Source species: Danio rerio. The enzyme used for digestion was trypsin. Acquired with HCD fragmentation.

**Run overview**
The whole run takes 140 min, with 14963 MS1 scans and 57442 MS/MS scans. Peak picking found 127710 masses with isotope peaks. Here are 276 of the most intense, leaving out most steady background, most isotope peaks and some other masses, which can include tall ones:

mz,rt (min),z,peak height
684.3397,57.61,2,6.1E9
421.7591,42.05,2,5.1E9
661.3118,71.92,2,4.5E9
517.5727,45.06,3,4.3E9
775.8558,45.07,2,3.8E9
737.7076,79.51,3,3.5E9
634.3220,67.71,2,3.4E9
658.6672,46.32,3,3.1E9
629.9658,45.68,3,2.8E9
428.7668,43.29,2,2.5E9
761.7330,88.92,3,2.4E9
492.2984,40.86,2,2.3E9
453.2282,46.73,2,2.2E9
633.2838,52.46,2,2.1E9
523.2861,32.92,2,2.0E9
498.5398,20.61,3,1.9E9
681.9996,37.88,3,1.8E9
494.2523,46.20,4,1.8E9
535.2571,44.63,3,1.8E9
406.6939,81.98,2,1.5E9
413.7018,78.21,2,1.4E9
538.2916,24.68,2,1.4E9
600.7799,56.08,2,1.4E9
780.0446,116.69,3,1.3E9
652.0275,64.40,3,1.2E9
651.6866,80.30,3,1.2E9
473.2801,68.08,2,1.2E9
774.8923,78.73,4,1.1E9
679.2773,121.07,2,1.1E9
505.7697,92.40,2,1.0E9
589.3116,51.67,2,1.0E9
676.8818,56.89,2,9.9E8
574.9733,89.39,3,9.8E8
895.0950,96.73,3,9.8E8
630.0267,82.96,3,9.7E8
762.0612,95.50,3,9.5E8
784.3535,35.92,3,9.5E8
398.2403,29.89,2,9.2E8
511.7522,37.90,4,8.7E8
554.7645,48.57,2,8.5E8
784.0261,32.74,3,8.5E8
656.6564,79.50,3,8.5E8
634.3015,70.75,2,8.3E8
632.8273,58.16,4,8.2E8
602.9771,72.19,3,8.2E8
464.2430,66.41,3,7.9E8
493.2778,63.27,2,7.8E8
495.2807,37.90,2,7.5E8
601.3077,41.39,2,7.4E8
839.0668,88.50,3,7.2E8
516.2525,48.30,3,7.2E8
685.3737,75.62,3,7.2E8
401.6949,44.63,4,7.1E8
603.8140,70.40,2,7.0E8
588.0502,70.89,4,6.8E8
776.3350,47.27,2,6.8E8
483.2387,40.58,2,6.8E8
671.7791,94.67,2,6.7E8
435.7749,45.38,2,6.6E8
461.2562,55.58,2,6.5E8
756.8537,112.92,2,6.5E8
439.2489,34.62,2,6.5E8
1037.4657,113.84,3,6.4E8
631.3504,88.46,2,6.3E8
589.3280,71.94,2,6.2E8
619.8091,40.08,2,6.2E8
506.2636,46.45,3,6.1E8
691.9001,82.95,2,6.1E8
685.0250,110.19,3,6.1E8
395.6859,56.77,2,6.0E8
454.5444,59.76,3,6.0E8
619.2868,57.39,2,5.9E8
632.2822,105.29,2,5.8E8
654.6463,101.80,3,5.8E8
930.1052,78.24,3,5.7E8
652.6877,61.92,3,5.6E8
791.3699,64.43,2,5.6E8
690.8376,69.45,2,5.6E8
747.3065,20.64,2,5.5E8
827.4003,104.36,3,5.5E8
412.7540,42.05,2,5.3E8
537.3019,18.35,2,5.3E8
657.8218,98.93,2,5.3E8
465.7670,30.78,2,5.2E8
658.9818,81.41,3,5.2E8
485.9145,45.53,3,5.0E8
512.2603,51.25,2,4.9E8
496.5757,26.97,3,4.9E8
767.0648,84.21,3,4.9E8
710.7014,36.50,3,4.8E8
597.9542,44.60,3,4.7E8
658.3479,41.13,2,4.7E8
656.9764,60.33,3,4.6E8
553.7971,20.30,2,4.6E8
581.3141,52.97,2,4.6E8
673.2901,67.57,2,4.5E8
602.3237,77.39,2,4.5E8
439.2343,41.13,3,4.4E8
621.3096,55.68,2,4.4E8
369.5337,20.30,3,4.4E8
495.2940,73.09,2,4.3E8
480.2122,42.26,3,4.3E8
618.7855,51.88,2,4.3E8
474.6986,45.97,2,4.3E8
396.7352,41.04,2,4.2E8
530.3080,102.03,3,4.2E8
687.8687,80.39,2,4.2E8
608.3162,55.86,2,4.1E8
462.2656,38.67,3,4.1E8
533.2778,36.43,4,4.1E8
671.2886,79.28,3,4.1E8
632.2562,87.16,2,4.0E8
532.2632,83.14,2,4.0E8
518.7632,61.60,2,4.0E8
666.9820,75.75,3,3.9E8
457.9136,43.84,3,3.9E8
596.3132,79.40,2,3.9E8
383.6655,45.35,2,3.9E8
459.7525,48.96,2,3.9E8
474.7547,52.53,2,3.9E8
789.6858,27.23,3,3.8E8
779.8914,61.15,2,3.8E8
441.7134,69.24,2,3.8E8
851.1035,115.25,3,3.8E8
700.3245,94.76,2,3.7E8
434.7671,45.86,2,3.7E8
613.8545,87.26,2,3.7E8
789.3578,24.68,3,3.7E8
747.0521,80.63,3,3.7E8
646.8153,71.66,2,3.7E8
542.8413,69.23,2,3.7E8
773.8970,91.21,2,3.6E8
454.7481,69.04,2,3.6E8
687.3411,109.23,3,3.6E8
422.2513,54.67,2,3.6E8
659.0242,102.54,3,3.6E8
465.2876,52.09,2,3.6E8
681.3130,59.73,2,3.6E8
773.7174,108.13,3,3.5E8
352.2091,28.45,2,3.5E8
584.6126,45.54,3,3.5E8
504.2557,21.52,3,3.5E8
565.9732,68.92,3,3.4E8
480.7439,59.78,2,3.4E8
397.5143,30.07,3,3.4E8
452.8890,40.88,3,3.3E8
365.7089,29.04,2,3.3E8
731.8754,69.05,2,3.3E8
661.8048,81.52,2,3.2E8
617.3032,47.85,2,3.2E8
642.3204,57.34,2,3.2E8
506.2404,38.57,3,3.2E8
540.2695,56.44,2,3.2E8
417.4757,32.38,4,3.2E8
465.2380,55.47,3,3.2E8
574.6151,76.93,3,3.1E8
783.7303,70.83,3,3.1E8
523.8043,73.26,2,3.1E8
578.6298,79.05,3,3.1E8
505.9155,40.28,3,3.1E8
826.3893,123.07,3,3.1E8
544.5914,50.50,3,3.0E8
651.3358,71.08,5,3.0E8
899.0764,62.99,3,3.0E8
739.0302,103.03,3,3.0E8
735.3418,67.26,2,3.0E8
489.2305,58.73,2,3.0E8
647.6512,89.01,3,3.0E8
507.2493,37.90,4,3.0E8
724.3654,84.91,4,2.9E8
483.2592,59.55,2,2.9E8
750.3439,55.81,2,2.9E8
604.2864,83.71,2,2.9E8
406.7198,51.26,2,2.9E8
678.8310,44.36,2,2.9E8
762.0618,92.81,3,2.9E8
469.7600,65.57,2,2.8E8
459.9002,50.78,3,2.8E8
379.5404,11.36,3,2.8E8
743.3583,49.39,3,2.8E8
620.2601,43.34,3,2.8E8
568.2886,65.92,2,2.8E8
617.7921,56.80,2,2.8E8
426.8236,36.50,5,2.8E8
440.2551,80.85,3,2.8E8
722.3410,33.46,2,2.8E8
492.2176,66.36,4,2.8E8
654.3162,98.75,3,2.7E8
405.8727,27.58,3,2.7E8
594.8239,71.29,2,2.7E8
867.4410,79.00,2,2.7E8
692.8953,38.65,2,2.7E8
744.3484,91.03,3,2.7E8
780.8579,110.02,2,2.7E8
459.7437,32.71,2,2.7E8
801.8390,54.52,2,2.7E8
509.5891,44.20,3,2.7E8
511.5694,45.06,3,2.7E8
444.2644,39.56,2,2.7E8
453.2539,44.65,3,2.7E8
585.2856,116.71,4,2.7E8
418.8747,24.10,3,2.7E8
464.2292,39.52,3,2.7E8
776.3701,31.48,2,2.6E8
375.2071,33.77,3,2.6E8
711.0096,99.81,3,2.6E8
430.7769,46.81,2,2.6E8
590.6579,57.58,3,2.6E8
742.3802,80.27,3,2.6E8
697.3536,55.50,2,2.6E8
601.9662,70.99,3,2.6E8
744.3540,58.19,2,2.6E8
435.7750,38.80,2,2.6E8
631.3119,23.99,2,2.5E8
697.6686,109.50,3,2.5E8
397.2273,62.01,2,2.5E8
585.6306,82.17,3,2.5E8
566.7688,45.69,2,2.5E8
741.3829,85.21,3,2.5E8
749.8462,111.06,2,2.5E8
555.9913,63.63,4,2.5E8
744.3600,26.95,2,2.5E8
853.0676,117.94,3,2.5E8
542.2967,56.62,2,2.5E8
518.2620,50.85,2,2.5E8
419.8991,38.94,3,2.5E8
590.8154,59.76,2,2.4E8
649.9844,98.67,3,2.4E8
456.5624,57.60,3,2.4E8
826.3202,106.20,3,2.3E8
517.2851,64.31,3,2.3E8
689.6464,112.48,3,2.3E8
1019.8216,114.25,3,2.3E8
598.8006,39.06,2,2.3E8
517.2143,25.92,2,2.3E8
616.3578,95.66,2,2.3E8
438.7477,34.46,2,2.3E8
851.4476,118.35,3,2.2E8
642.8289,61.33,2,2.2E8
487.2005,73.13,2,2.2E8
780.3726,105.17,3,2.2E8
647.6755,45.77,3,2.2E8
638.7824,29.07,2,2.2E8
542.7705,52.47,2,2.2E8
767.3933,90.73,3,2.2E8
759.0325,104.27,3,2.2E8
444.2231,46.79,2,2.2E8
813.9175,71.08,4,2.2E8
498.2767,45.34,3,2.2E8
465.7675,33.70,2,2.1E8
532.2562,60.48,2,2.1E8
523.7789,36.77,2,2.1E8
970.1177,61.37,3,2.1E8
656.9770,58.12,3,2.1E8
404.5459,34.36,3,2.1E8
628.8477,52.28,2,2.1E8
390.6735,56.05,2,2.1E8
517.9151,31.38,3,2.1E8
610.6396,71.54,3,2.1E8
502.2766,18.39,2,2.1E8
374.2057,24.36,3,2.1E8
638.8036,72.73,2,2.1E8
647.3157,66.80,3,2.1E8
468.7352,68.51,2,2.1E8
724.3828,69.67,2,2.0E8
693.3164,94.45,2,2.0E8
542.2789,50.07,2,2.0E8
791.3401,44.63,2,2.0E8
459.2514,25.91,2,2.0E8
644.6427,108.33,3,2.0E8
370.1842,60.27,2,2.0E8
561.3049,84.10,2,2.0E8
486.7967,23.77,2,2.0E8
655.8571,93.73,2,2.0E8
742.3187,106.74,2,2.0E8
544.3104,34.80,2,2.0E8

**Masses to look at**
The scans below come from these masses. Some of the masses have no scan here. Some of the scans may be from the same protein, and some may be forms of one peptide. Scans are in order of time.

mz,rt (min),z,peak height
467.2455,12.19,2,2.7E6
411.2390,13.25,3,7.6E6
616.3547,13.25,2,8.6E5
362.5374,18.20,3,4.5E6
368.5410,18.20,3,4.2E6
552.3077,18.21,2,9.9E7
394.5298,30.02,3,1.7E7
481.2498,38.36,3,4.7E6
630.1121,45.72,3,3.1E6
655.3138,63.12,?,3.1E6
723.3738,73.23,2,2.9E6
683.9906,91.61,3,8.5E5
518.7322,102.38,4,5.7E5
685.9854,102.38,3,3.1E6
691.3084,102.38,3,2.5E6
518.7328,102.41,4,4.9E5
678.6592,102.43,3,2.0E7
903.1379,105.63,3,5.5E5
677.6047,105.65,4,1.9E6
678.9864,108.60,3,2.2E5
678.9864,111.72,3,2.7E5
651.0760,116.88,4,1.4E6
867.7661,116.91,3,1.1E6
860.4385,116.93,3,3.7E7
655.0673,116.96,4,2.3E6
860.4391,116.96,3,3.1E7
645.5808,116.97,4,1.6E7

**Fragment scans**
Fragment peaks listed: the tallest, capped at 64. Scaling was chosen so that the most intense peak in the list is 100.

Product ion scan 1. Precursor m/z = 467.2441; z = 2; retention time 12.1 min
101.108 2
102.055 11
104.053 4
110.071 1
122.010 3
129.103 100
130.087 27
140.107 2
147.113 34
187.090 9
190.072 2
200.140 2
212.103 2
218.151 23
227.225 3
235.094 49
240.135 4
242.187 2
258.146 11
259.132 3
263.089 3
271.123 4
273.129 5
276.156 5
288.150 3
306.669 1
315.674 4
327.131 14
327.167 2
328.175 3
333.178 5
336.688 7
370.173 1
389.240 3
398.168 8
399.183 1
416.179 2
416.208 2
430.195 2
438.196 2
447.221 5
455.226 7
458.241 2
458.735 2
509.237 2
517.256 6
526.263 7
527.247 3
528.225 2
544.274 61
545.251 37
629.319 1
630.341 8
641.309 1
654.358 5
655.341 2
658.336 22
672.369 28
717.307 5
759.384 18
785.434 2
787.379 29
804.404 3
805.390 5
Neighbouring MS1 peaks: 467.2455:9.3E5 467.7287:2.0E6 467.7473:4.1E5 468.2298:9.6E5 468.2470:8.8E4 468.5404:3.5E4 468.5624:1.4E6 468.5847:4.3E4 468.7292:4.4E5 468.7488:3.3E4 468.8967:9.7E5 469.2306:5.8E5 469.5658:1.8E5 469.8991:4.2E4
Annotation:
ion	m/z
y1	147.11
y2	276.16
y3	389.24
b2	288.15
b3	416.21
b4	545.25
b4++	273.13
b5	658.34
b6	787.38
y1-H2O	129.10
y1-NH3	130.09
y2-H2O	258.15
y2-NH3	259.13
y5-NH3	629.32
b2-NH3	271.12
b3-NH3	399.18
b4-NH3	528.23
b5-NH3	641.31
a4	517.26
a5	630.34
a6	759.38
precursor-H2O++	458.24
precursor-NH3++	458.74
K immonium	101.11
E immonium	102.06
M immonium	104.05
Proposed peptide: MRQELEK, 85%

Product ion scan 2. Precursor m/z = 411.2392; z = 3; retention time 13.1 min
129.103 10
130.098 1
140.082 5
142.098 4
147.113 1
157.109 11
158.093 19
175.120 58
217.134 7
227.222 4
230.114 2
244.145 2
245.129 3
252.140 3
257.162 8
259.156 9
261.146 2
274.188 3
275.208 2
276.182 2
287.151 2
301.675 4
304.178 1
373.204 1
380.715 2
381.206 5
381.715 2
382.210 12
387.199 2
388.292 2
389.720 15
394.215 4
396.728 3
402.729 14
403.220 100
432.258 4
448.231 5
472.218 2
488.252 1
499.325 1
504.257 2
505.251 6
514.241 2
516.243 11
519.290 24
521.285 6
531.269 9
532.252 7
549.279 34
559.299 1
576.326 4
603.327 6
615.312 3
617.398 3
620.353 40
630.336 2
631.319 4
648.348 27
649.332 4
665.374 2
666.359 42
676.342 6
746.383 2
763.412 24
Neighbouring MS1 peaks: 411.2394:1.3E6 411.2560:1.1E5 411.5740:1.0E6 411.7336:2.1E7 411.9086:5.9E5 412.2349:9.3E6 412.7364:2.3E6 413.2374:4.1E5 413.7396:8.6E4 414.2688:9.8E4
Annotation: none made
Proposed peptide: no confident match
A peptide near this m/z would explain some peaks: RFSGTVR, charge 2, m/z 411.73; its peaks: y1 175.12, y2 274.19, b2 304.18, y4 432.26, b4 448.23, y5 519.29, b5 549.28, b6 648.35, y6 666.36

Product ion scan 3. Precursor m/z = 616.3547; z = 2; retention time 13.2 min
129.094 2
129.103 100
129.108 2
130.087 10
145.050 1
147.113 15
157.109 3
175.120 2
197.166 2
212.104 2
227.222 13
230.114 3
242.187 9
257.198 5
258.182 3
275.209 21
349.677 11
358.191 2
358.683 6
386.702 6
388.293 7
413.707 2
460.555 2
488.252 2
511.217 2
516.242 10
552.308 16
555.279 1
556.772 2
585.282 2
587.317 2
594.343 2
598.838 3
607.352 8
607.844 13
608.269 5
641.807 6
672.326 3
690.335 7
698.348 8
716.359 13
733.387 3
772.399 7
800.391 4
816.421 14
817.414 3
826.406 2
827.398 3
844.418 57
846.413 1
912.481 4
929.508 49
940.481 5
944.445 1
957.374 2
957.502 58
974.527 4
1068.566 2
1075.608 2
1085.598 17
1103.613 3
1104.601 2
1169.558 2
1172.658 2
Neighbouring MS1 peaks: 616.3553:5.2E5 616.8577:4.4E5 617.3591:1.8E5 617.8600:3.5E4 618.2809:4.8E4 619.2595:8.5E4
Annotation:
ion	m/z
y1	147.11
y2	275.21
y3	388.29
y9	1075.61
b4	516.24
b6	716.36
b6++	358.68
b7	844.42
b8	957.50
b9	1085.60
y1-H2O	129.10
y1-NH3	130.09
y2-H2O	257.20
y2-NH3	258.18
b6-H2O	698.35
b6-H2O++	349.68
b7-H2O	826.41
b7-NH3	827.40
b7-H2O++	413.71
b8-NH3	940.48
b9-NH3	1068.57
a7	816.42
a8	929.51
precursor-H2O++	607.35
precursor-NH3++	607.84
int. TQ-H2O	212.10
int. TQ	230.11
int. LK	242.19
Proposed peptide: RETEVTQLKK, 99%

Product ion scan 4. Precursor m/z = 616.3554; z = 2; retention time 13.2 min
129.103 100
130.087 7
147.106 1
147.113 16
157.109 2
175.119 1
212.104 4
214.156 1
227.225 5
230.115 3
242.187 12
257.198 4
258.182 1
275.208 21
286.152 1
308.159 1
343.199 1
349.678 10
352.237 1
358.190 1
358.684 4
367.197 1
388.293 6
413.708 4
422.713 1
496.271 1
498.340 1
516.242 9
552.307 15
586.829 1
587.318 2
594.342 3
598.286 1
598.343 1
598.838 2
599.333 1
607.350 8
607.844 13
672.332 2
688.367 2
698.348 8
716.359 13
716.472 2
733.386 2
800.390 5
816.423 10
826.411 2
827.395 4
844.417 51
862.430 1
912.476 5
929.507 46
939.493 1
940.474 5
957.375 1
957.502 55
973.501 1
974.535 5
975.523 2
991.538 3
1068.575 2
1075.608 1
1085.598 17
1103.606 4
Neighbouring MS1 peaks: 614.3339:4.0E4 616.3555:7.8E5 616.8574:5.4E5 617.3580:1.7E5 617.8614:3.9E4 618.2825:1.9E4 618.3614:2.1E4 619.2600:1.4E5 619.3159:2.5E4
Same precursor as scan 3 and at about the same time. The peaks in common include scan 3's b6++, b7, b8, b9, y1, y2, y3 and y9.
Annotation:
ion	m/z
y1	147.11
y2	275.21
y3	388.29
y6	716.47
y9	1075.61
b2	286.15
b4	516.24
b5++	308.16
b6	716.36
b6++	358.68
b7	844.42
b7++	422.71
b8	957.50
b9	1085.60
y1-H2O	129.10
y1-NH3	130.09
y2-H2O	257.20
y2-NH3	258.18
y4-H2O	498.34
b5-NH3	598.29
b6-H2O	698.35
b6-H2O++	349.68
b7-H2O	826.41
b7-NH3	827.40
b7-H2O++	413.71
b8-H2O	939.49
b8-NH3	940.47
b9-NH3	1068.58
a6	688.37
a7	816.42
a8	929.51
precursor-H2O++	607.35
precursor-NH3++	607.84
int. TQ-H2O	212.10
int. TQ	230.12
int. LK	242.19
int. TQL	343.20
Proposed peptide: RETEVTQLKK, 99%

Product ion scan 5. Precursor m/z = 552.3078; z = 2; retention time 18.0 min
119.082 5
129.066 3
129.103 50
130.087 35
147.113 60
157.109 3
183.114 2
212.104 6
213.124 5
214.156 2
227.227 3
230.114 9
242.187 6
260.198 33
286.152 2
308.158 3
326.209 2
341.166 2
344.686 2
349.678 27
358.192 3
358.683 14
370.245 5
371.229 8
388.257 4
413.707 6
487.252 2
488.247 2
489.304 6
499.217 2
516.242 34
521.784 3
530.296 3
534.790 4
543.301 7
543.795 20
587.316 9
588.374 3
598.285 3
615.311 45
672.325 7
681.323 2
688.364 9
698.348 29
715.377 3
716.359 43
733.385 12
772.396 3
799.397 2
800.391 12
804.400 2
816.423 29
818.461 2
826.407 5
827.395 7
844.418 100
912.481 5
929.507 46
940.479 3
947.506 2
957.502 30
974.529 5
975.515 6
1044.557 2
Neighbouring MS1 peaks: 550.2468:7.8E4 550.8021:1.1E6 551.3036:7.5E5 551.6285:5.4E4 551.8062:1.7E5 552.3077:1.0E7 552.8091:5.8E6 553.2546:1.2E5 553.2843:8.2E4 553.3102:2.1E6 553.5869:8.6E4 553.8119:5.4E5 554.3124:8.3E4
Relative to scan 3, the neutral mass is about 128.09 Da lighter. The peaks in common include scan 3's b4, b6, b6++, b7, b8 and y1. Moved by the same mass: scan 3's y3 to 260.20 (y2 here), y9 to 947.51 (y8 here).
Annotation:
ion	m/z
y1	147.11
y2	260.20
y3	388.26
y4	489.30
y5	588.37
y7	818.46
y8	947.51
b2	286.15
b4	516.24
b5	615.31
b5++	308.16
b6	716.36
b6++	358.68
b7	844.42
b8	957.50
y1-H2O	129.10
y1-NH3	130.09
y2-H2O	242.19
y3-H2O	370.25
y3-NH3	371.23
b4-NH3	499.22
b5-NH3	598.29
b6-H2O	698.35
b6-H2O++	349.68
b7-H2O	826.41
b7-NH3	827.40
b7-H2O++	413.71
b8-NH3	940.48
a4	488.25
a5	587.32
a6	688.36
a7	816.42
a8	929.51
precursor-H2O++	543.30
precursor-NH3++	543.80
int. TQ-H2O	212.10
int. TQ	230.11
Proposed peptide: RETEVTQLK, 99%

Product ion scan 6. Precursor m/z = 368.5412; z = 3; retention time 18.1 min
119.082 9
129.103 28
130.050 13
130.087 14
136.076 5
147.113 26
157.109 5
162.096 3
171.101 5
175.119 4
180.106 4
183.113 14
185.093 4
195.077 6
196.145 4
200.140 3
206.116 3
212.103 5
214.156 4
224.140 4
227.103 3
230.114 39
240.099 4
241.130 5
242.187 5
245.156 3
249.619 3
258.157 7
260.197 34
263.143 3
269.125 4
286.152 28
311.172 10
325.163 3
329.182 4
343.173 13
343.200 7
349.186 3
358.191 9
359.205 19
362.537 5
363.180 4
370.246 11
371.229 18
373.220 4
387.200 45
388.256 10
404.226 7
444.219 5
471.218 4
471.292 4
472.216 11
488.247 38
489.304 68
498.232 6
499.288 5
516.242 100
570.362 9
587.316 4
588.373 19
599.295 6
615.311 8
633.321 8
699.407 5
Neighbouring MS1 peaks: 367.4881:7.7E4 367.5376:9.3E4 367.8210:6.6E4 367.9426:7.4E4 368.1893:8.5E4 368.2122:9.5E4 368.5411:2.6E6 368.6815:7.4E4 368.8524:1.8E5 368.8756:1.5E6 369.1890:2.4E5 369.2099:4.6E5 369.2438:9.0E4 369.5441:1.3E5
The same neutral mass as scan 5, in a different charge state and at about the same time. Shared peaks include scan 5's b2, b4, b5, y1, y2, y3, y4 and y5.
Annotation:
ion	m/z
y1	147.11
y2	260.20
y3	388.26
y4	489.30
y4++	245.16
y5	588.37
b2	286.15
b3	387.20
b4	516.24
b5	615.31
y1-H2O	129.10
y1-NH3	130.09
y2-H2O	242.19
y3-H2O	370.25
y3-NH3	371.23
y4-H2O	471.29
y5-H2O	570.36
y6-H2O	699.41
b2-NH3	269.13
b4-H2O	498.23
b4-H2O++	249.62
a2	258.16
a4	488.25
a5	587.32
precursor-H2O+++	362.54
int. TQ-H2O	212.10
int. TQ	230.11
int. VTQ-H2O	311.17
int. VTQ	329.18
int. TQL	343.20
Proposed peptide: RETEVTQLK, 99%

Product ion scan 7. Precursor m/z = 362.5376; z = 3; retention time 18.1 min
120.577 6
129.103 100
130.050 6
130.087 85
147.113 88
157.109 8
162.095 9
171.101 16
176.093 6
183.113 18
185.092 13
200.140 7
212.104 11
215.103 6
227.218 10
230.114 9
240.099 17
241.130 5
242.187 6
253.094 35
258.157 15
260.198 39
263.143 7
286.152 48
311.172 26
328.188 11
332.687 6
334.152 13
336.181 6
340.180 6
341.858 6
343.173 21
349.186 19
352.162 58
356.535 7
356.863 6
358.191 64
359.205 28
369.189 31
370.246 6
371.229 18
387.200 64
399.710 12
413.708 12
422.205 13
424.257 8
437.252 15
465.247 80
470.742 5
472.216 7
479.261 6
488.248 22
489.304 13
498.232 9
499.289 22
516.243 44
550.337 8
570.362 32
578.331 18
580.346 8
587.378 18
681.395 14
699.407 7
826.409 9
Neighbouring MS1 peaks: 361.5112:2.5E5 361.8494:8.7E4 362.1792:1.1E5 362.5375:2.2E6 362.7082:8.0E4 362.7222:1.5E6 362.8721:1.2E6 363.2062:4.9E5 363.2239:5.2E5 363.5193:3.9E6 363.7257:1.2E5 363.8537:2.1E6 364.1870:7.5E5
Annotation: none made
Proposed peptide: unassigned

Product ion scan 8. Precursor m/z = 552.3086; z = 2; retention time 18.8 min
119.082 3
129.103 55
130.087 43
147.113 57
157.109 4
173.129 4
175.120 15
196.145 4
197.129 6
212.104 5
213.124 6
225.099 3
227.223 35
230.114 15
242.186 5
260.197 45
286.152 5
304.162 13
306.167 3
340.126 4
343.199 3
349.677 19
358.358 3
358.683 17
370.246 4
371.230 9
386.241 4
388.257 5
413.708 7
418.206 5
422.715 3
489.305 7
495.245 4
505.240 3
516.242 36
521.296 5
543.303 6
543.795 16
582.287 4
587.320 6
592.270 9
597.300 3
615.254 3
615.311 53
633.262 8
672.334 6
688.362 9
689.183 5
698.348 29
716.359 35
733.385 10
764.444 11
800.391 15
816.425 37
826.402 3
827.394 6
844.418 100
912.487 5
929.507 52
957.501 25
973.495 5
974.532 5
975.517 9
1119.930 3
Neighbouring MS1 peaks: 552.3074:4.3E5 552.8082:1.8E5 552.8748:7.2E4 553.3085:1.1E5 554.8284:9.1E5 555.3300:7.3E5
The same neutral mass as scan 6, in a different charge state. Shared peaks include that scan's b2, b4, b5, y1, y2, y3 and y4.
Annotation:
ion	m/z
y1	147.11
y2	260.20
y3	388.26
y4	489.31
b2	286.15
b4	516.24
b5	615.31
b6	716.36
b6++	358.68
b7	844.42
b7++	422.72
b8	957.50
y1-H2O	129.10
y1-NH3	130.09
y2-H2O	242.19
y3-H2O	370.25
y3-NH3	371.23
b5-H2O	597.30
b6-H2O	698.35
b6-H2O++	349.68
b7-H2O	826.40
b7-NH3	827.39
b7-H2O++	413.71
a5	587.32
a6	688.36
a7	816.43
a8	929.51
precursor-H2O++	543.30
precursor-NH3++	543.80
int. TQ-H2O	212.10
int. TQ	230.11
int. TQL	343.20
Proposed peptide: RETEVTQLK, 99%

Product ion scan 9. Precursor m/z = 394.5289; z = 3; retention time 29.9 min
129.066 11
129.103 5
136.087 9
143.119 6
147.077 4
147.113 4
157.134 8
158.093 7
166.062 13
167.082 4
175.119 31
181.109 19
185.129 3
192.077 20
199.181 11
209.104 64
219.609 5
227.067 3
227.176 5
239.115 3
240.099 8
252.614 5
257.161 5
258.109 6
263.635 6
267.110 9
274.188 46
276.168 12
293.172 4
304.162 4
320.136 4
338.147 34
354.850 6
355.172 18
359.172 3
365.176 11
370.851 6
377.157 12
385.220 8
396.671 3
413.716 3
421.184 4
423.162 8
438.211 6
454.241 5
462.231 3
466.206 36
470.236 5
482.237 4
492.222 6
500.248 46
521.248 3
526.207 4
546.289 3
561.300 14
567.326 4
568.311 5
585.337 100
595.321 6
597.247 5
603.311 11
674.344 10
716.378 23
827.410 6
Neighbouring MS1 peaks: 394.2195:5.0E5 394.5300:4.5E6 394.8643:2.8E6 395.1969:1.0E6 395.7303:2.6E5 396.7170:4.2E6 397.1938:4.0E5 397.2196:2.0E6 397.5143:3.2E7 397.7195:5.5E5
Annotation:
ion	m/z
y1	175.12
y2	274.19
y3	385.22
y5	585.34
y5++	293.17
y6	716.38
y9+++	370.85
b2	209.10
b3	338.15
b4	466.21
b5	597.25
y1-NH3	158.09
y2-NH3	257.16
y4-H2O	454.24
y5-H2O	567.33
y5-NH3	568.31
y7-NH3	827.41
y7-H2O++	413.72
b3-H2O	320.14
a2	181.11
a4	438.21
int. HE-CO	239.12
int. EQ-H2O	240.10
int. EQ	258.11
int. HE	267.11
int. HEQM	526.21
Proposed peptide: AHEQMLSE[-18.0106]VR, 60% / AHEQMLS[-18.0106]EVR, 30%

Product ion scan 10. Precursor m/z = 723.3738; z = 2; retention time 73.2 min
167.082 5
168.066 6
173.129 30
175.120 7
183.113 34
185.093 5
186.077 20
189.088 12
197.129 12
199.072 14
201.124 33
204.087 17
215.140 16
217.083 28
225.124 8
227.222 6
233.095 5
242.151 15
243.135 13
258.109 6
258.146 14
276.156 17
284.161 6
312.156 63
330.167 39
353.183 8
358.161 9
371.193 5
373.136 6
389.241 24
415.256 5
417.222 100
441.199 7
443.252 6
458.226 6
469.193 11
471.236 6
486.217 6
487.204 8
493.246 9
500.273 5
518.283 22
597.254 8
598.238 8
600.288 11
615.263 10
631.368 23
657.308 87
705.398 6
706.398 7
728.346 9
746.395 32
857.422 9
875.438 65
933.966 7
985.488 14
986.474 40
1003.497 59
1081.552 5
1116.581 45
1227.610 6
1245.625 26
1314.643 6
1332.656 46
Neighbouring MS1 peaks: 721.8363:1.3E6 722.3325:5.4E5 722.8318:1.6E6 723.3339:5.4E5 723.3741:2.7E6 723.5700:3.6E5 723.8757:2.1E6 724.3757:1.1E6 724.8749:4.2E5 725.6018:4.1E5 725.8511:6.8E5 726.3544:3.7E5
Annotation:
ion	m/z
y2	276.16
y3	389.24
y4	518.28
y5	631.37
y6	746.40
y7	875.44
y8	1003.50
y9	1116.58
y10	1245.63
y11	1332.66
b2	201.12
b3	330.17
b4	443.25
y2-H2O	258.15
y4-H2O	500.27
y7-H2O	857.42
y8-H2O	985.49
y8-NH3	986.47
y8-H2O++	493.25
y10-H2O	1227.61
y11-H2O	1314.64
b2-H2O	183.11
b3-H2O	312.16
a2	173.13
a4	415.26
int. SE-CO	189.09
int. SE-H2O	199.07
int. EL-CO	215.14
int. SE	217.08
int. EL-H2O	225.12
int. LQ	242.15
int. EL	243.14
int. QE	258.11
int. ELQ-H2O	353.18
int. EDL	358.16
int. ELQ	371.19
int. QED	373.14
int. SELQ	458.23
int. LQED	486.22
int. EDLE	487.20
Proposed peptide: ISELQEDLELEK, 99%

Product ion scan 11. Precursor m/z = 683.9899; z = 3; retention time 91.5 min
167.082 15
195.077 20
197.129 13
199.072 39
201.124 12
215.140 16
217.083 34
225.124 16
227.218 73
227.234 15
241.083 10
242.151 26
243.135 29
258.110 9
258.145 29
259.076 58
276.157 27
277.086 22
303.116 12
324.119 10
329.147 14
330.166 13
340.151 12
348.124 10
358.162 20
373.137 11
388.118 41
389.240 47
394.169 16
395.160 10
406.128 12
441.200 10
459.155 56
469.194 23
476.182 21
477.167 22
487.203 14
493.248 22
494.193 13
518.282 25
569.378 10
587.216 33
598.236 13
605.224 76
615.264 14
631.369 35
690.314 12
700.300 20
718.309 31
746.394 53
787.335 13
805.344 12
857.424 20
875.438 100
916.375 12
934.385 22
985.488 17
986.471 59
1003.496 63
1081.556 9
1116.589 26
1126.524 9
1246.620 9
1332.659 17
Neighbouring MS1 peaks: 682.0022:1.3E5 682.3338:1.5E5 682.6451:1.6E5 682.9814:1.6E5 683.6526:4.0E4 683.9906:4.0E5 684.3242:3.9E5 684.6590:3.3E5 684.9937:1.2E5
Against scan 10, this peptide measures about 604.21 Da heavier. Shared peaks include scan 10's y3, y4, y5, y6, y7, y8, y9 and y11. Shifted by that mass: that scan's b2 to 805.34 (b7 here), b3 to 934.39 (b8 here).
Annotation:
ion	m/z
y2	276.16
y3	389.24
y4	518.28
y5	631.37
y6	746.39
y7	875.44
y8	1003.50
y9	1116.59
y11	1332.66
b2	277.09
b3	406.13
b4	477.17
b5	605.22
b6	718.31
b7	805.34
b8	934.39
y2-H2O	258.15
y7-H2O	857.42
y8-H2O	985.49
y8-NH3	986.47
y8-H2O++	493.25
b2-H2O	259.08
b3-H2O	388.12
b4-H2O	459.16
b5-H2O	587.22
b6-H2O	700.30
b7-H2O	787.34
b8-H2O	916.38
a6	690.31
int. SE-H2O	199.07
int. IS	201.12
int. EL-CO	215.14
int. SE	217.08
int. EL-H2O	225.12
int. QI	242.15
int. EL	243.14
int. QE	258.11
int. EAQ	329.15
int. ISE	330.17
int. EDL-H2O	340.15
int. M[+15.9949]EA	348.12
int. EDL	358.16
int. QED	373.14
int. M[+15.9949]EAQ	476.18
int. EDLE	487.20
Proposed peptide: EM[+15.9949]EAQISELQEDLELEK, 99%

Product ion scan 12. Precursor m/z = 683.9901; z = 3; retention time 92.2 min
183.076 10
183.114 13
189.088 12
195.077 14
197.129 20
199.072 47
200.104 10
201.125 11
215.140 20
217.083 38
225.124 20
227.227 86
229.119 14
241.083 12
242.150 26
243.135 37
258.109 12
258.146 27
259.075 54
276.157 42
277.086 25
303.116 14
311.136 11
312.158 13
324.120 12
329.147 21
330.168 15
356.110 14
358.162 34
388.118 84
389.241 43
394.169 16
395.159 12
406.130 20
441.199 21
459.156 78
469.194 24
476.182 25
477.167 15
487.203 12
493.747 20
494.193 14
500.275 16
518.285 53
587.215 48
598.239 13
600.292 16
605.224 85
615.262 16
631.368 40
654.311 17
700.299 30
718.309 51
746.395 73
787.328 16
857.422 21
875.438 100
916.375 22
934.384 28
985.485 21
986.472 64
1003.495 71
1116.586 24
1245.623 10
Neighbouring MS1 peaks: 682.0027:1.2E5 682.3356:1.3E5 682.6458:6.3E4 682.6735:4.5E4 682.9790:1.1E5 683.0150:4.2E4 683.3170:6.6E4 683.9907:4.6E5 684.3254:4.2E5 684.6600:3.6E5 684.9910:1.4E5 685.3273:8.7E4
Same precursor as scan 11. Shared peaks include scan 11's y2, y3, y4, y5, y6, y7, y8 and y9.
Annotation:
ion	m/z
y2	276.16
y3	389.24
y4	518.29
y5	631.37
y6	746.40
y7	875.44
y8	1003.50
y9	1116.59
y10	1245.62
b2	277.09
b3	406.13
b4	477.17
b5	605.22
b6	718.31
b8	934.38
y2-H2O	258.15
y4-H2O	500.28
y7-H2O	857.42
y8-H2O	985.49
y8-NH3	986.47
b2-H2O	259.08
b3-H2O	388.12
b4-H2O	459.16
b5-H2O	587.22
b6-CH4SO	654.31
b6-H2O	700.30
b7-H2O	787.33
b8-H2O	916.38
int. IS-H2O	183.11
int. SE-CO	189.09
int. SE-H2O	199.07
int. AQ	200.10
int. IS	201.13
int. EL-CO	215.14
int. SE	217.08
int. EL-H2O	225.12
int. DL	229.12
int. QI	242.15
int. EL	243.14
int. QE	258.11
int. EAQ-H2O	311.14
int. ISE-H2O	312.16
int. EAQ	329.15
int. ISE	330.17
int. EDL	358.16
int. M[+15.9949]EAQ	476.18
int. EDLE	487.20
Proposed peptide: EM[+15.9949]EAQISELQEDLELEK, 99%

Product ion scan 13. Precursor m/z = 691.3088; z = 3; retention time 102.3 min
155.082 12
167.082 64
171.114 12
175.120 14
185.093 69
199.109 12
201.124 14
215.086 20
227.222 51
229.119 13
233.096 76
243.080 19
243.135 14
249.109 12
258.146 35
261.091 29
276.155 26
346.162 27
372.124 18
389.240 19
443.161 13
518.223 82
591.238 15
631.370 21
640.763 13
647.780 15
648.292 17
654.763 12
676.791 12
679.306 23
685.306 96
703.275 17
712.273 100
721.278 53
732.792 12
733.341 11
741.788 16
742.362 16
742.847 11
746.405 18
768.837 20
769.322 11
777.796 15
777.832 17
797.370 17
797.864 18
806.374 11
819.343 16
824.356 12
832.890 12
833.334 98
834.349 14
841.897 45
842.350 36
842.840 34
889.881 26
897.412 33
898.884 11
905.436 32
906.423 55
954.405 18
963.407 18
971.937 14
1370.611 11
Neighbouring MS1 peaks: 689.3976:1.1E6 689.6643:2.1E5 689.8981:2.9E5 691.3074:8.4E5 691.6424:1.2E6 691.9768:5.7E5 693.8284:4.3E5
Compared with scan 12, the neutral mass is about 21.96 Da heavier. The peaks in common include scan 12's y2, y3, y5 and y6.
Annotation:
ion	m/z
y2	276.16
y3	389.24
y5	631.37
y6	746.41
y11	1370.61
y13++	806.37
y14++	841.90
y15++	906.42
y16++	971.94
y16+++	648.29
b2	261.09
y2-H2O	258.15
y11-H2O++	676.79
y12-H2O++	733.34
y13-H2O++	797.37
y13-NH3++	797.86
y14-H2O++	832.89
y15-H2O++	897.41
y16-NH3++	963.41
b2-H2O	243.08
b3-H2O	372.12
b4-H2O	443.16
a2	233.10
precursor-H2O+++	685.31
Proposed peptide: EMEAQISELQEDLELEK and a calcium ion in place of two protons (+37.947 Da), position not fixed by the fragments, 90%

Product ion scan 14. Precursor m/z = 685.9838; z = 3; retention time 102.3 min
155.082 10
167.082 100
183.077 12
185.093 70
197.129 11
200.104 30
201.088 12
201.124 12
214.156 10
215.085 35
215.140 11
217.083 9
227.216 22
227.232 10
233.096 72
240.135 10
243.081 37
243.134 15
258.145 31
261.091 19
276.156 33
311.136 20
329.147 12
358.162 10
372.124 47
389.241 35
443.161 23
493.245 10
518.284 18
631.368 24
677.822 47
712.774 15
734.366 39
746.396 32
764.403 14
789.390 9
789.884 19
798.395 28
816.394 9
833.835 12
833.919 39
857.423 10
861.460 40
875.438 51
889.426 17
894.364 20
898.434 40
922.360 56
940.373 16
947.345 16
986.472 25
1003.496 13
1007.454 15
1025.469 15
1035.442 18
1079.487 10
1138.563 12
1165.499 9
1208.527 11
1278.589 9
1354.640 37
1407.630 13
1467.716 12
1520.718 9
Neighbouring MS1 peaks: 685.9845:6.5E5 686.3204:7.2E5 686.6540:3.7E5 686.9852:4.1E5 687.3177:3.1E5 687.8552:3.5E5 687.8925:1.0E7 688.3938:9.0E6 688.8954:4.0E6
Against scan 12, the neutral mass is about 5.98 Da heavier. Recurring here: that scan's y2, y3, y4, y5, y6, y7 and y8. Moved by the same mass: scan 12's b8 to 940.37.
Annotation:
ion	m/z
y2	276.16
y3	389.24
y4	518.28
y5	631.37
y6	746.40
y7	875.44
y8	1003.50
y11	1354.64
y11++	677.82
y12	1467.72
y12++	734.37
y13++	798.40
y14++	833.92
y15++	898.43
b2	261.09
b8	940.37
y2-H2O	258.15
y7-H2O	857.42
y8-NH3	986.47
y8-H2O++	493.25
y13-H2O++	789.39
y13-NH3++	789.88
y15-H2O++	889.43
b2-H2O	243.08
b3-H2O	372.12
b4-H2O	443.16
b8-H2O	922.36
b9-H2O	1035.44
a2	233.10
int. EA-H2O	183.08
int. AQ	200.10
int. EA	201.09
int. IS	201.12
int. LE-CO	215.14
int. LE	243.13
int. EAQ-H2O	311.14
int. EAQ	329.15
int. EDL	358.16
Proposed peptide: EMEAQISELQEDLELEK plus a sodium ion in place of a proton (+21.982 Da), site not determined, 90%

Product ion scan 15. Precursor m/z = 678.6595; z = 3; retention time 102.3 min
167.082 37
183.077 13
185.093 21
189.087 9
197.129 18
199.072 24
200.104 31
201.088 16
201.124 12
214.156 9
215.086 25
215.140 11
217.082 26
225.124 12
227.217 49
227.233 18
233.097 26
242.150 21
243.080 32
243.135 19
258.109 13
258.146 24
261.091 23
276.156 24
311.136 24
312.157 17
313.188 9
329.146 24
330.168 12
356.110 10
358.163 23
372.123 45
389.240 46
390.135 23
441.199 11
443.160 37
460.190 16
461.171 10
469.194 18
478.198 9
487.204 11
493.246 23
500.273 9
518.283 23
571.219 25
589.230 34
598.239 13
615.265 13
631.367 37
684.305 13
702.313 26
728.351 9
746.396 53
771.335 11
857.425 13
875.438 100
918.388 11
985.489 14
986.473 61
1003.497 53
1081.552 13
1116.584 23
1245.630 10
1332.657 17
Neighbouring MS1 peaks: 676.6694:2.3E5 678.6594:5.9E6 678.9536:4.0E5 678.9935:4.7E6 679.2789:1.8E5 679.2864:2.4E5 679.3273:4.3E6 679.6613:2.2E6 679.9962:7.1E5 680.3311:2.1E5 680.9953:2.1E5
Compared with scan 11, this peptide measures about 15.99 Da lighter. Shared peaks include scan 11's y3, y4, y5, y6, y7, y8, y9 and y11. Moved by the same mass: that scan's b2 to 261.09, b3 to 390.14, b4 to 461.17, b5 to 589.23, b6 to 702.31.
Annotation:
ion	m/z
y2	276.16
y3	389.24
y4	518.28
y5	631.37
y6	746.40
y7	875.44
y8	1003.50
y9	1116.58
y10	1245.63
y11	1332.66
b2	261.09
b3	390.14
b4	461.17
b5	589.23
b6	702.31
b8	918.39
y2-H2O	258.15
y4-H2O	500.27
y7-H2O	857.43
y8-H2O	985.49
y8-NH3	986.47
y8-H2O++	493.25
b2-H2O	243.08
b3-H2O	372.12
b4-H2O	443.16
b5-H2O	571.22
b6-H2O	684.31
b7-H2O	771.34
a2	233.10
int. EA-H2O	183.08
int. SE-CO	189.09
int. SE-H2O	199.07
int. AQ	200.10
int. EA	201.09
int. IS	201.12
int. QI-CO	214.16
int. EL-CO	215.14
int. SE	217.08
int. EL-H2O	225.12
int. QI	242.15
int. EL	243.14
int. QE	258.11
int. EAQ-H2O	311.14
int. ISE-H2O	312.16
int. AQI	313.19
int. EAQ	329.15
int. ISE	330.17
int. EDL	358.16
int. MEAQ	460.19
int. EDLE	487.20
Proposed peptide: EMEAQISELQEDLELEK, 99%

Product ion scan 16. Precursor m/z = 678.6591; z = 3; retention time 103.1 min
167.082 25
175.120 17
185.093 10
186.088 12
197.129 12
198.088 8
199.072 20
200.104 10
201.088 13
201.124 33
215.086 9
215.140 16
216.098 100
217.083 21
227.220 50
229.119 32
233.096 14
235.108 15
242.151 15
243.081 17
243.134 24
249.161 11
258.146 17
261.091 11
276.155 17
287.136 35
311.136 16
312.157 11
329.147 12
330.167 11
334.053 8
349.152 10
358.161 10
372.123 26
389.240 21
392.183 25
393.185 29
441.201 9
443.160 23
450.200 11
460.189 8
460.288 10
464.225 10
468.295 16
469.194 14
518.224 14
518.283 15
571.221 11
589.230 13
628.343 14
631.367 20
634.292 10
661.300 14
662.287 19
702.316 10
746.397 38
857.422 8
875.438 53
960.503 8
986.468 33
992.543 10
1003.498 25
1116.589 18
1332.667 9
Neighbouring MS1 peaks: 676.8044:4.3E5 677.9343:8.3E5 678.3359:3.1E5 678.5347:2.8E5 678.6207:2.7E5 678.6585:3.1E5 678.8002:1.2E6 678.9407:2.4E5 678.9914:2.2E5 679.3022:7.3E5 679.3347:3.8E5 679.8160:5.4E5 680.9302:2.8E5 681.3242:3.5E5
Same precursor as scan 15. Shared peaks include scan 15's y3, y4, y5, y6, y7, y8, y9 and y11.
Annotation:
ion	m/z
y2	276.16
y3	389.24
y4	518.28
y5	631.37
y6	746.40
y7	875.44
y8	1003.50
y9	1116.59
y11	1332.67
b2	261.09
b5	589.23
b6	702.32
y2-H2O	258.15
y7-H2O	857.42
y8-NH3	986.47
b2-H2O	243.08
b3-H2O	372.12
b4-H2O	443.16
b5-H2O	571.22
a2	233.10
int. EAQ-H2O	311.14
int. ISE-H2O	312.16
int. EAQ	329.15
int. ISE	330.17
int. EDL	358.16
int. MEAQ	460.19
Proposed peptide: EMEAQISELQEDLELEK, 99%

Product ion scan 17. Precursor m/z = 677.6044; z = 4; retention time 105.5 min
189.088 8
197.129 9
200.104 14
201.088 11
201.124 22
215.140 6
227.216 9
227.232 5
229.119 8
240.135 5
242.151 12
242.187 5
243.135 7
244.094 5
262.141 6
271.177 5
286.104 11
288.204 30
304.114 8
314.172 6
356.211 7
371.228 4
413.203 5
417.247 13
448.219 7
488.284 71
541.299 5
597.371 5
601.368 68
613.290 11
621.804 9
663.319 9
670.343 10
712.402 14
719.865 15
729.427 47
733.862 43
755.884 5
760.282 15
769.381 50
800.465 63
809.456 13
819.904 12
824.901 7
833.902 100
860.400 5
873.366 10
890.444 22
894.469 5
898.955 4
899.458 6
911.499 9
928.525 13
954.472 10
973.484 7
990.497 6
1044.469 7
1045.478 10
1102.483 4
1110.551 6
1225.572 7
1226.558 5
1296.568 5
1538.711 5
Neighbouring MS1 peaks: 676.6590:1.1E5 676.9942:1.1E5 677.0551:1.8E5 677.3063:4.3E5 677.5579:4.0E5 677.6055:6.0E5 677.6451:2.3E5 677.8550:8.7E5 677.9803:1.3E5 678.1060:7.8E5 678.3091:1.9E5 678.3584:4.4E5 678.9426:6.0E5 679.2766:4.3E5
Annotation:
ion	m/z
y2	288.20
y3	417.25
y4	488.28
y5	601.37
y6	729.43
y7	800.47
y8	928.53
b2	242.19
b3	371.23
b8	860.40
b9	973.48
b10	1110.55
b11	1225.57
b11++	613.29
b13++	733.86
b14++	769.38
b15++	833.90
b16++	890.44
b17++	954.47
y2-NH3	271.18
y6-NH3	712.40
y6-H2O++	356.21
y8-NH3	911.50
b15-H2O++	824.90
int. ST	189.09
int. QA	200.10
int. AE	201.09
int. LE-CO	215.14
int. QI	242.15
int. LE	243.14
int. DQ	244.09
int. DST-H2O	286.10
int. DST	304.11
int. IAE	314.17
Proposed peptide: KLEGDSTELHDQIAELQAQIAELR, 99%

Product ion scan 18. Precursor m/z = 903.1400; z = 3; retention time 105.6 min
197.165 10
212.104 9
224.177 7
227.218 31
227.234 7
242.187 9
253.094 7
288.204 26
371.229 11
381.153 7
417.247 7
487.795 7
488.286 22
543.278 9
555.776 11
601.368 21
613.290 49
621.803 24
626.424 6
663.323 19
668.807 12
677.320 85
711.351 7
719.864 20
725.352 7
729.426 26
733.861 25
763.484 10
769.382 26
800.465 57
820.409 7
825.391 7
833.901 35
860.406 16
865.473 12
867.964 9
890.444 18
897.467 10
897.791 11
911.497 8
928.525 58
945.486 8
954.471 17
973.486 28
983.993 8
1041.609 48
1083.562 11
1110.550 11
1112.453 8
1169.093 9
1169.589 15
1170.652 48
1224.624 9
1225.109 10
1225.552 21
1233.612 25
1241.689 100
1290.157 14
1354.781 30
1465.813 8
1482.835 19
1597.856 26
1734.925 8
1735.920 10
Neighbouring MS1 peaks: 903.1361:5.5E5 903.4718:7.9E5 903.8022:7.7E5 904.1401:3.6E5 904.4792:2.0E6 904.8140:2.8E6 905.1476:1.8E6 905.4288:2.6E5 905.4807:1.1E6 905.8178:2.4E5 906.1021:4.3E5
Same neutral mass as scan 17, in a different charge state and at about the same time. The peaks in common include scan 17's b17++, y2, y3, y4, y5, y6, y7 and y8.
Annotation:
ion	m/z
y2	288.20
y3	417.25
y4	488.29
y5	601.37
y6	729.43
y7	800.47
y8	928.53
y9	1041.61
y10	1170.65
y11	1241.69
y12	1354.78
y13	1482.84
y14	1597.86
y15	1734.93
y15++	867.96
y21++	1169.09
y22++	1233.61
y23++	1290.16
b2	242.19
b3	371.23
b5	543.28
b8	860.41
b9	973.49
b10	1110.55
b10++	555.78
b11++	613.29
b12++	677.32
b13++	733.86
b14++	769.38
b15++	833.90
b16++	890.44
b17++	954.47
y8-NH3	911.50
y13-NH3	1465.81
y22-NH3++	1225.11
b2-H2O	224.18
b12-NH3++	668.81
b13-NH3++	725.35
b15-NH3++	825.39
a9	945.49
precursor-NH3+++	897.47
int. HD	253.09
int. HDQ	381.15
y21++ iso1	1169.59
y15 iso1	1735.92
Proposed peptide: KLEGDSTELHDQIAELQAQIAELR, 99%

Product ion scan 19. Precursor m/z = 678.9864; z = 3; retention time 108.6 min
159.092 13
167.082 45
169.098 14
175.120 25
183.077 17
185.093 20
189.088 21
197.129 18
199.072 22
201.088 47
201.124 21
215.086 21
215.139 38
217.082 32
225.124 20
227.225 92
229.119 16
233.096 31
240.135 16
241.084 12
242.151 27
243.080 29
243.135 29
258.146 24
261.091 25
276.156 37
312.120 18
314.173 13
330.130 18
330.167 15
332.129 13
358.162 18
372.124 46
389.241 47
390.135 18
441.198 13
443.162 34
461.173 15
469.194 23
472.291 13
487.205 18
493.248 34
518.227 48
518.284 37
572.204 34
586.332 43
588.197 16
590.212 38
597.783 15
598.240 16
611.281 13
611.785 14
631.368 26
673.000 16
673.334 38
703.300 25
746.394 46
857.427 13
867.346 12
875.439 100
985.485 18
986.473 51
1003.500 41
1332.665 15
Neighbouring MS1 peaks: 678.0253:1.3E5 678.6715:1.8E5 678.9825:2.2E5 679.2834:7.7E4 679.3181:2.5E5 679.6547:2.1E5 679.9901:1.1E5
Relative to scan 15, the neutral mass is about 0.98 Da heavier. Shared peaks include scan 15's y2, y3, y4, y5, y6, y7, y8 and y11. Shifted by that mass: scan 15's b5 to 590.21, b6 to 703.30.
Annotation:
ion	m/z
y2	276.16
y3	389.24
y4	518.28
y5	631.37
y6	746.39
y7	875.44
y8	1003.50
y11	1332.67
b2	261.09
b3	390.14
b4	461.17
b5	590.21
b6	703.30
y2-H2O	258.15
y7-H2O	857.43
y8-H2O	985.49
y8-NH3	986.47
y8-H2O++	493.25
b2-H2O	243.08
b3-H2O	372.12
b4-H2O	443.16
b5-H2O	572.20
a2	233.10
int. EA-H2O	183.08
int. SE-CO	189.09
int. SE-H2O	199.07
int. EA	201.09
int. IS	201.12
int. Q[+0.9840]I-CO	215.14
int. SE	217.08
int. DL	229.12
int. LQ	242.15
int. Q[+0.9840]I	243.14
int. EAQ[+0.9840]-H2O	312.12
int. AQ[+0.9840]I	314.17
int. EAQ[+0.9840]	330.13
int. Q[+0.9840]IS	330.17
int. MEA	332.13
int. EDL	358.16
int. EDLE	487.21
Proposed peptide: EMEAQ[+0.9840]ISELQEDLELEK, 99%

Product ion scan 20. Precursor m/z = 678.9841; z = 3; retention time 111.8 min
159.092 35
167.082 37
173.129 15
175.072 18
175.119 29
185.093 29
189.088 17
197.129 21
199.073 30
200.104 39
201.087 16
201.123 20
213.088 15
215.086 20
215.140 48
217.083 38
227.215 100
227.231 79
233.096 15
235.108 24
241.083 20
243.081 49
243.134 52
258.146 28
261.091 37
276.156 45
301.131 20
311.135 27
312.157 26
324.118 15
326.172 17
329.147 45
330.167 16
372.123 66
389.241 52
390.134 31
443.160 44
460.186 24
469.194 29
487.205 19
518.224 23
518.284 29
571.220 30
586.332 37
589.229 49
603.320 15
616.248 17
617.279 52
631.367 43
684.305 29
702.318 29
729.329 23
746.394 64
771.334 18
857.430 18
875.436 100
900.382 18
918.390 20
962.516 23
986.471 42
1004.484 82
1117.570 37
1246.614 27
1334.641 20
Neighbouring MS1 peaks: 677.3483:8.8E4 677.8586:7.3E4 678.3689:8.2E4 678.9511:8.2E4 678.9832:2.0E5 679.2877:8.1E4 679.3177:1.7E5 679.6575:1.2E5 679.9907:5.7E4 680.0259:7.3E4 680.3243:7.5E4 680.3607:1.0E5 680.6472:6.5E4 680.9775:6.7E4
Same precursor as scan 19, but 3 min later. A modification may sit on another residue here, which would move the fragments between the two sites. Recurring here: that scan's b2, b3, y2, y3, y4, y5, y6 and y7.
Annotation:
ion	m/z
y2	276.16
y3	389.24
y4	518.28
y5	631.37
y6	746.39
y7	875.44
y8	1004.48
y9	1117.57
y10	1246.61
b2	261.09
b3	390.13
b5	589.23
b6	702.32
b8	918.39
y2-H2O	258.15
y7-H2O	857.43
y8-H2O	986.47
b2-H2O	243.08
b3-H2O	372.12
b4-H2O	443.16
b5-H2O	571.22
b6-H2O	684.31
b7-H2O	771.33
b8-H2O	900.38
a2	233.10
int. IS-CO	173.13
int. SE-CO	189.09
int. SE-H2O	199.07
int. AQ	200.10
int. EA	201.09
int. IS	201.12
int. EL-CO	215.14
int. SE	217.08
int. EL	243.13
int. EAQ-H2O	311.14
int. ISE-H2O	312.16
int. EAQ	329.15
int. ISE	330.17
int. MEAQ	460.19
int. LQ[+0.9840]ED	487.21
Proposed peptide: EMEAQISELQ[+0.9840]EDLELEK, 99%

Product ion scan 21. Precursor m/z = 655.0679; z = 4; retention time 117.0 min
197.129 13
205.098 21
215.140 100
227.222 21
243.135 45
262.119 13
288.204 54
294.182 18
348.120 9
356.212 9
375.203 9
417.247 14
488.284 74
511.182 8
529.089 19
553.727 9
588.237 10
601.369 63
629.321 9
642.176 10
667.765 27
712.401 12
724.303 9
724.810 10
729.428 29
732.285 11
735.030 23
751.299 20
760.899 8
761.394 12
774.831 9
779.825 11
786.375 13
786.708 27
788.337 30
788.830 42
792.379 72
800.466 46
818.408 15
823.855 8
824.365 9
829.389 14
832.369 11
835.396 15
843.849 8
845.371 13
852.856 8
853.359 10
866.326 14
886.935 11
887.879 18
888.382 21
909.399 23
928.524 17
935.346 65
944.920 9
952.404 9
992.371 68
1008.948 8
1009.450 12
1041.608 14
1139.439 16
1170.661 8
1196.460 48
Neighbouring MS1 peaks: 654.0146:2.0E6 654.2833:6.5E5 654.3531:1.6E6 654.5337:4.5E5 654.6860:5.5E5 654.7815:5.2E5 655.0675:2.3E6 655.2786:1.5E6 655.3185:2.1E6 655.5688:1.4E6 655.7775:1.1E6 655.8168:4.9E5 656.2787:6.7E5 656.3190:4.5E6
Relative to scan 17, this peptide measures about 90.15 Da lighter. Shared peaks include that scan's y2, y3, y4, y5, y6, y7 and y8. Shifted by that mass, divided by the ion's charge: scan 17's b14++ to 724.30 (b13++ here), b15++ to 788.83 (b14++ here), b16++ to 845.37 (b15++ here), b17++ to 909.40 (b16++ here).
Annotation:
ion	m/z
y2	288.20
y3	417.25
y4	488.28
y5	601.37
y6	729.43
y7	800.47
y8	928.52
y9	1041.61
y10	1170.66
y14++	818.41
y15++	886.94
y16+++	629.32
y19+++	735.03
y21+++	792.38
y22+++	835.40
b2	243.14
b13++	724.30
b14++	788.83
b15++	845.37
b16++	909.40
b17++	944.92
b18++	1008.95
y6-NH3	712.40
y6-H2O++	356.21
b14-H2O++	779.83
a2	215.14
b13++ iso1	724.81
b18++ iso1	1009.45
Proposed peptide: LEGDSTELHDQIAELQAQIAELR with a calcium ion in place of two protons (+37.947 Da); the site is not settled, 90%

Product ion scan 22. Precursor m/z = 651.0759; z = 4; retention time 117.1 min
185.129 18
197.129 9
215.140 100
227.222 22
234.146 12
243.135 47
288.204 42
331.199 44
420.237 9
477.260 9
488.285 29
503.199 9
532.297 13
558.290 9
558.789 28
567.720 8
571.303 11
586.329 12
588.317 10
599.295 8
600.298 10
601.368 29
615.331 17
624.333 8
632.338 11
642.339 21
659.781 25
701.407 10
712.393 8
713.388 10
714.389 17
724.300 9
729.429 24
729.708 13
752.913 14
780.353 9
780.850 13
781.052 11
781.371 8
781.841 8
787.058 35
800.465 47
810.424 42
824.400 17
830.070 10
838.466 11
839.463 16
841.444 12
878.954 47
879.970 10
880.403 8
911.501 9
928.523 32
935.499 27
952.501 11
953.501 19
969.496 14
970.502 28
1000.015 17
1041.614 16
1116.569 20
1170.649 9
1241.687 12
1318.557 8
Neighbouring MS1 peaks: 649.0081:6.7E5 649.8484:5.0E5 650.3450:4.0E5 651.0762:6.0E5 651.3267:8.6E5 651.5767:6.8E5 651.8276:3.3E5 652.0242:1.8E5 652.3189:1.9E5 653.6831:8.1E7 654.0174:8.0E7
Relative to scan 21, the neutral mass is about 15.97 Da lighter. Recurring here: scan 21's b2, y2, y4, y5, y6, y7, y8 and y9. Moved by the same mass, divided by the ion's charge: scan 21's b14++ to 780.85, y14++ to 810.42, y15++ to 878.95, y19+++ to 729.71, y21+++ to 787.06.
Annotation:
ion	m/z
y2	288.20
y4	488.29
y5	601.37
y6	729.43
y7	800.47
y8	928.52
y9	1041.61
y11++	632.34
y13++	752.91
y14++	810.42
y15++	878.95
y16++	935.50
y17++	1000.02
y19+++	729.71
y21+++	787.06
y22+++	830.07
b2	243.14
b14++	780.85
y8-NH3	911.50
a2	215.14
int. IA	185.13
Proposed peptide: LEGDSTELHDQIAELQAQIAELR, carrying a sodium ion in place of a proton (+21.982 Da) at an undetermined site, 90%

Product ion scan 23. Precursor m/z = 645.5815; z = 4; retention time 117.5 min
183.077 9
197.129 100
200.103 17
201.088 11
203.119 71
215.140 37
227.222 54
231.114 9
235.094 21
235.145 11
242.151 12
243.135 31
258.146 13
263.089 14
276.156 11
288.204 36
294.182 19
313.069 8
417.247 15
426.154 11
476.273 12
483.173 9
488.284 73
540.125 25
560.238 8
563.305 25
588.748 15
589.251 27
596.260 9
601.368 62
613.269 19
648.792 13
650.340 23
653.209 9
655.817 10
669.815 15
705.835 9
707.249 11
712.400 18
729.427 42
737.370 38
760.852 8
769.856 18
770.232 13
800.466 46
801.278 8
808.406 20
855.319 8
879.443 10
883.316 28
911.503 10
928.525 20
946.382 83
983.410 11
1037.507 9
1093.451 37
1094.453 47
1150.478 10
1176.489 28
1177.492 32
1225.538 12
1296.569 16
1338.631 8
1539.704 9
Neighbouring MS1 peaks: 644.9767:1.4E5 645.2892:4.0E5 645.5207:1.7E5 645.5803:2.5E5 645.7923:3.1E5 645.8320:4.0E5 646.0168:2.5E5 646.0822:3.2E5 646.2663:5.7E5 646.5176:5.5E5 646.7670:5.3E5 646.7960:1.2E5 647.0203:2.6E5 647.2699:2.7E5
Relative to scan 22, the neutral mass is about 21.98 Da lighter. Recurring here: that scan's b2, y2, y4, y5, y6, y7 and y8. Moved by the same mass, divided by the ion's charge: scan 22's b14++ to 769.86.
Annotation:
ion	m/z
y2	288.20
y3	417.25
y4	488.28
y5	601.37
y6	729.43
y7	800.47
y8	928.53
b2	243.14
b11	1225.54
b11++	613.27
b12	1338.63
b12++	669.82
b14++	769.86
y6-NH3	712.40
y8-NH3	911.50
b14-H2O++	760.85
b19-H2O++	1037.51
a2	215.14
Proposed peptide: LEGDSTELHDQIAELQAQIAELR, 99%

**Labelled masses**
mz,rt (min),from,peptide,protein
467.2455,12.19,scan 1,MRQELEK,myh9a
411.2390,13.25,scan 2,unlabelled,-
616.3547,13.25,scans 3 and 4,RETEVTQLKK,myh9a
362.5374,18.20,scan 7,unlabelled,-
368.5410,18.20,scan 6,RETEVTQLK,myh9a
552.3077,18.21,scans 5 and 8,RETEVTQLK,myh9a
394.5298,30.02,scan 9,AHEQMLSE[-18.0106]VR (site uncertain),myh9a
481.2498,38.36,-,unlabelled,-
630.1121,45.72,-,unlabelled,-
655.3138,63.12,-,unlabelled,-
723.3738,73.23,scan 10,ISELQEDLELEK,myh9a
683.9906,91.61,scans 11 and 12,EM[+15.9949]EAQISELQEDLELEK,myh9a
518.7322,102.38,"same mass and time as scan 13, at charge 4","EMEAQISELQEDLELEK, carrying a calcium ion in place of two protons (+37.947 Da) at an undetermined site",myh9a
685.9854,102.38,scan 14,"EMEAQISELQEDLELEK, carrying a sodium ion in place of a proton (+21.982 Da) at an undetermined site",myh9a
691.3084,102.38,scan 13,"EMEAQISELQEDLELEK plus a calcium ion in place of two protons (+37.947 Da), site not determined",myh9a
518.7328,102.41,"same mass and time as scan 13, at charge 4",EMEAQISELQEDLELEK with a calcium ion in place of two protons (+37.947 Da); the site is not settled,myh9a
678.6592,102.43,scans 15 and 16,EMEAQISELQEDLELEK,myh9a
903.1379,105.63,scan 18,KLEGDSTELHDQIAELQAQIAELR,myh9a
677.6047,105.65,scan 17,KLEGDSTELHDQIAELQAQIAELR,myh9a
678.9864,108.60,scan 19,EMEAQ[+0.9840]ISELQEDLELEK,myh9a
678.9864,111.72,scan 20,EMEAQISELQ[+0.9840]EDLELEK,myh9a
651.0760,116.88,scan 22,LEGDSTELHDQIAELQAQIAELR + a sodium ion in place of a proton (+21.982 Da) (site open),myh9a
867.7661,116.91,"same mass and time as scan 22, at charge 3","LEGDSTELHDQIAELQAQIAELR plus a sodium ion in place of a proton (+21.982 Da), site not determined",myh9a
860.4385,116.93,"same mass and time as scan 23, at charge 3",LEGDSTELHDQIAELQAQIAELR,myh9a
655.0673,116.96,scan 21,LEGDSTELHDQIAELQAQIAELR with a calcium ion in place of two protons (+37.947 Da); the site is not settled,myh9a
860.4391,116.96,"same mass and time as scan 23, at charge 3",LEGDSTELHDQIAELQAQIAELR,myh9a
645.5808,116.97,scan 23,LEGDSTELHDQIAELQAQIAELR,myh9a

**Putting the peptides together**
- Scans 1, 3, 4, 5, 6, 8, 9, 10, 11, 12, 13, 14, 15, 16, 17, 18, 19, 20, 21, 22 and 23: 8 peptides of Myosin-9a isoform X1 (myh9a, A0A8M2BD16). These scans cover residues 1046-1052, 1056-1079, 1112-1128, 1169-1178 and 1186-1195 of its 1961 residues.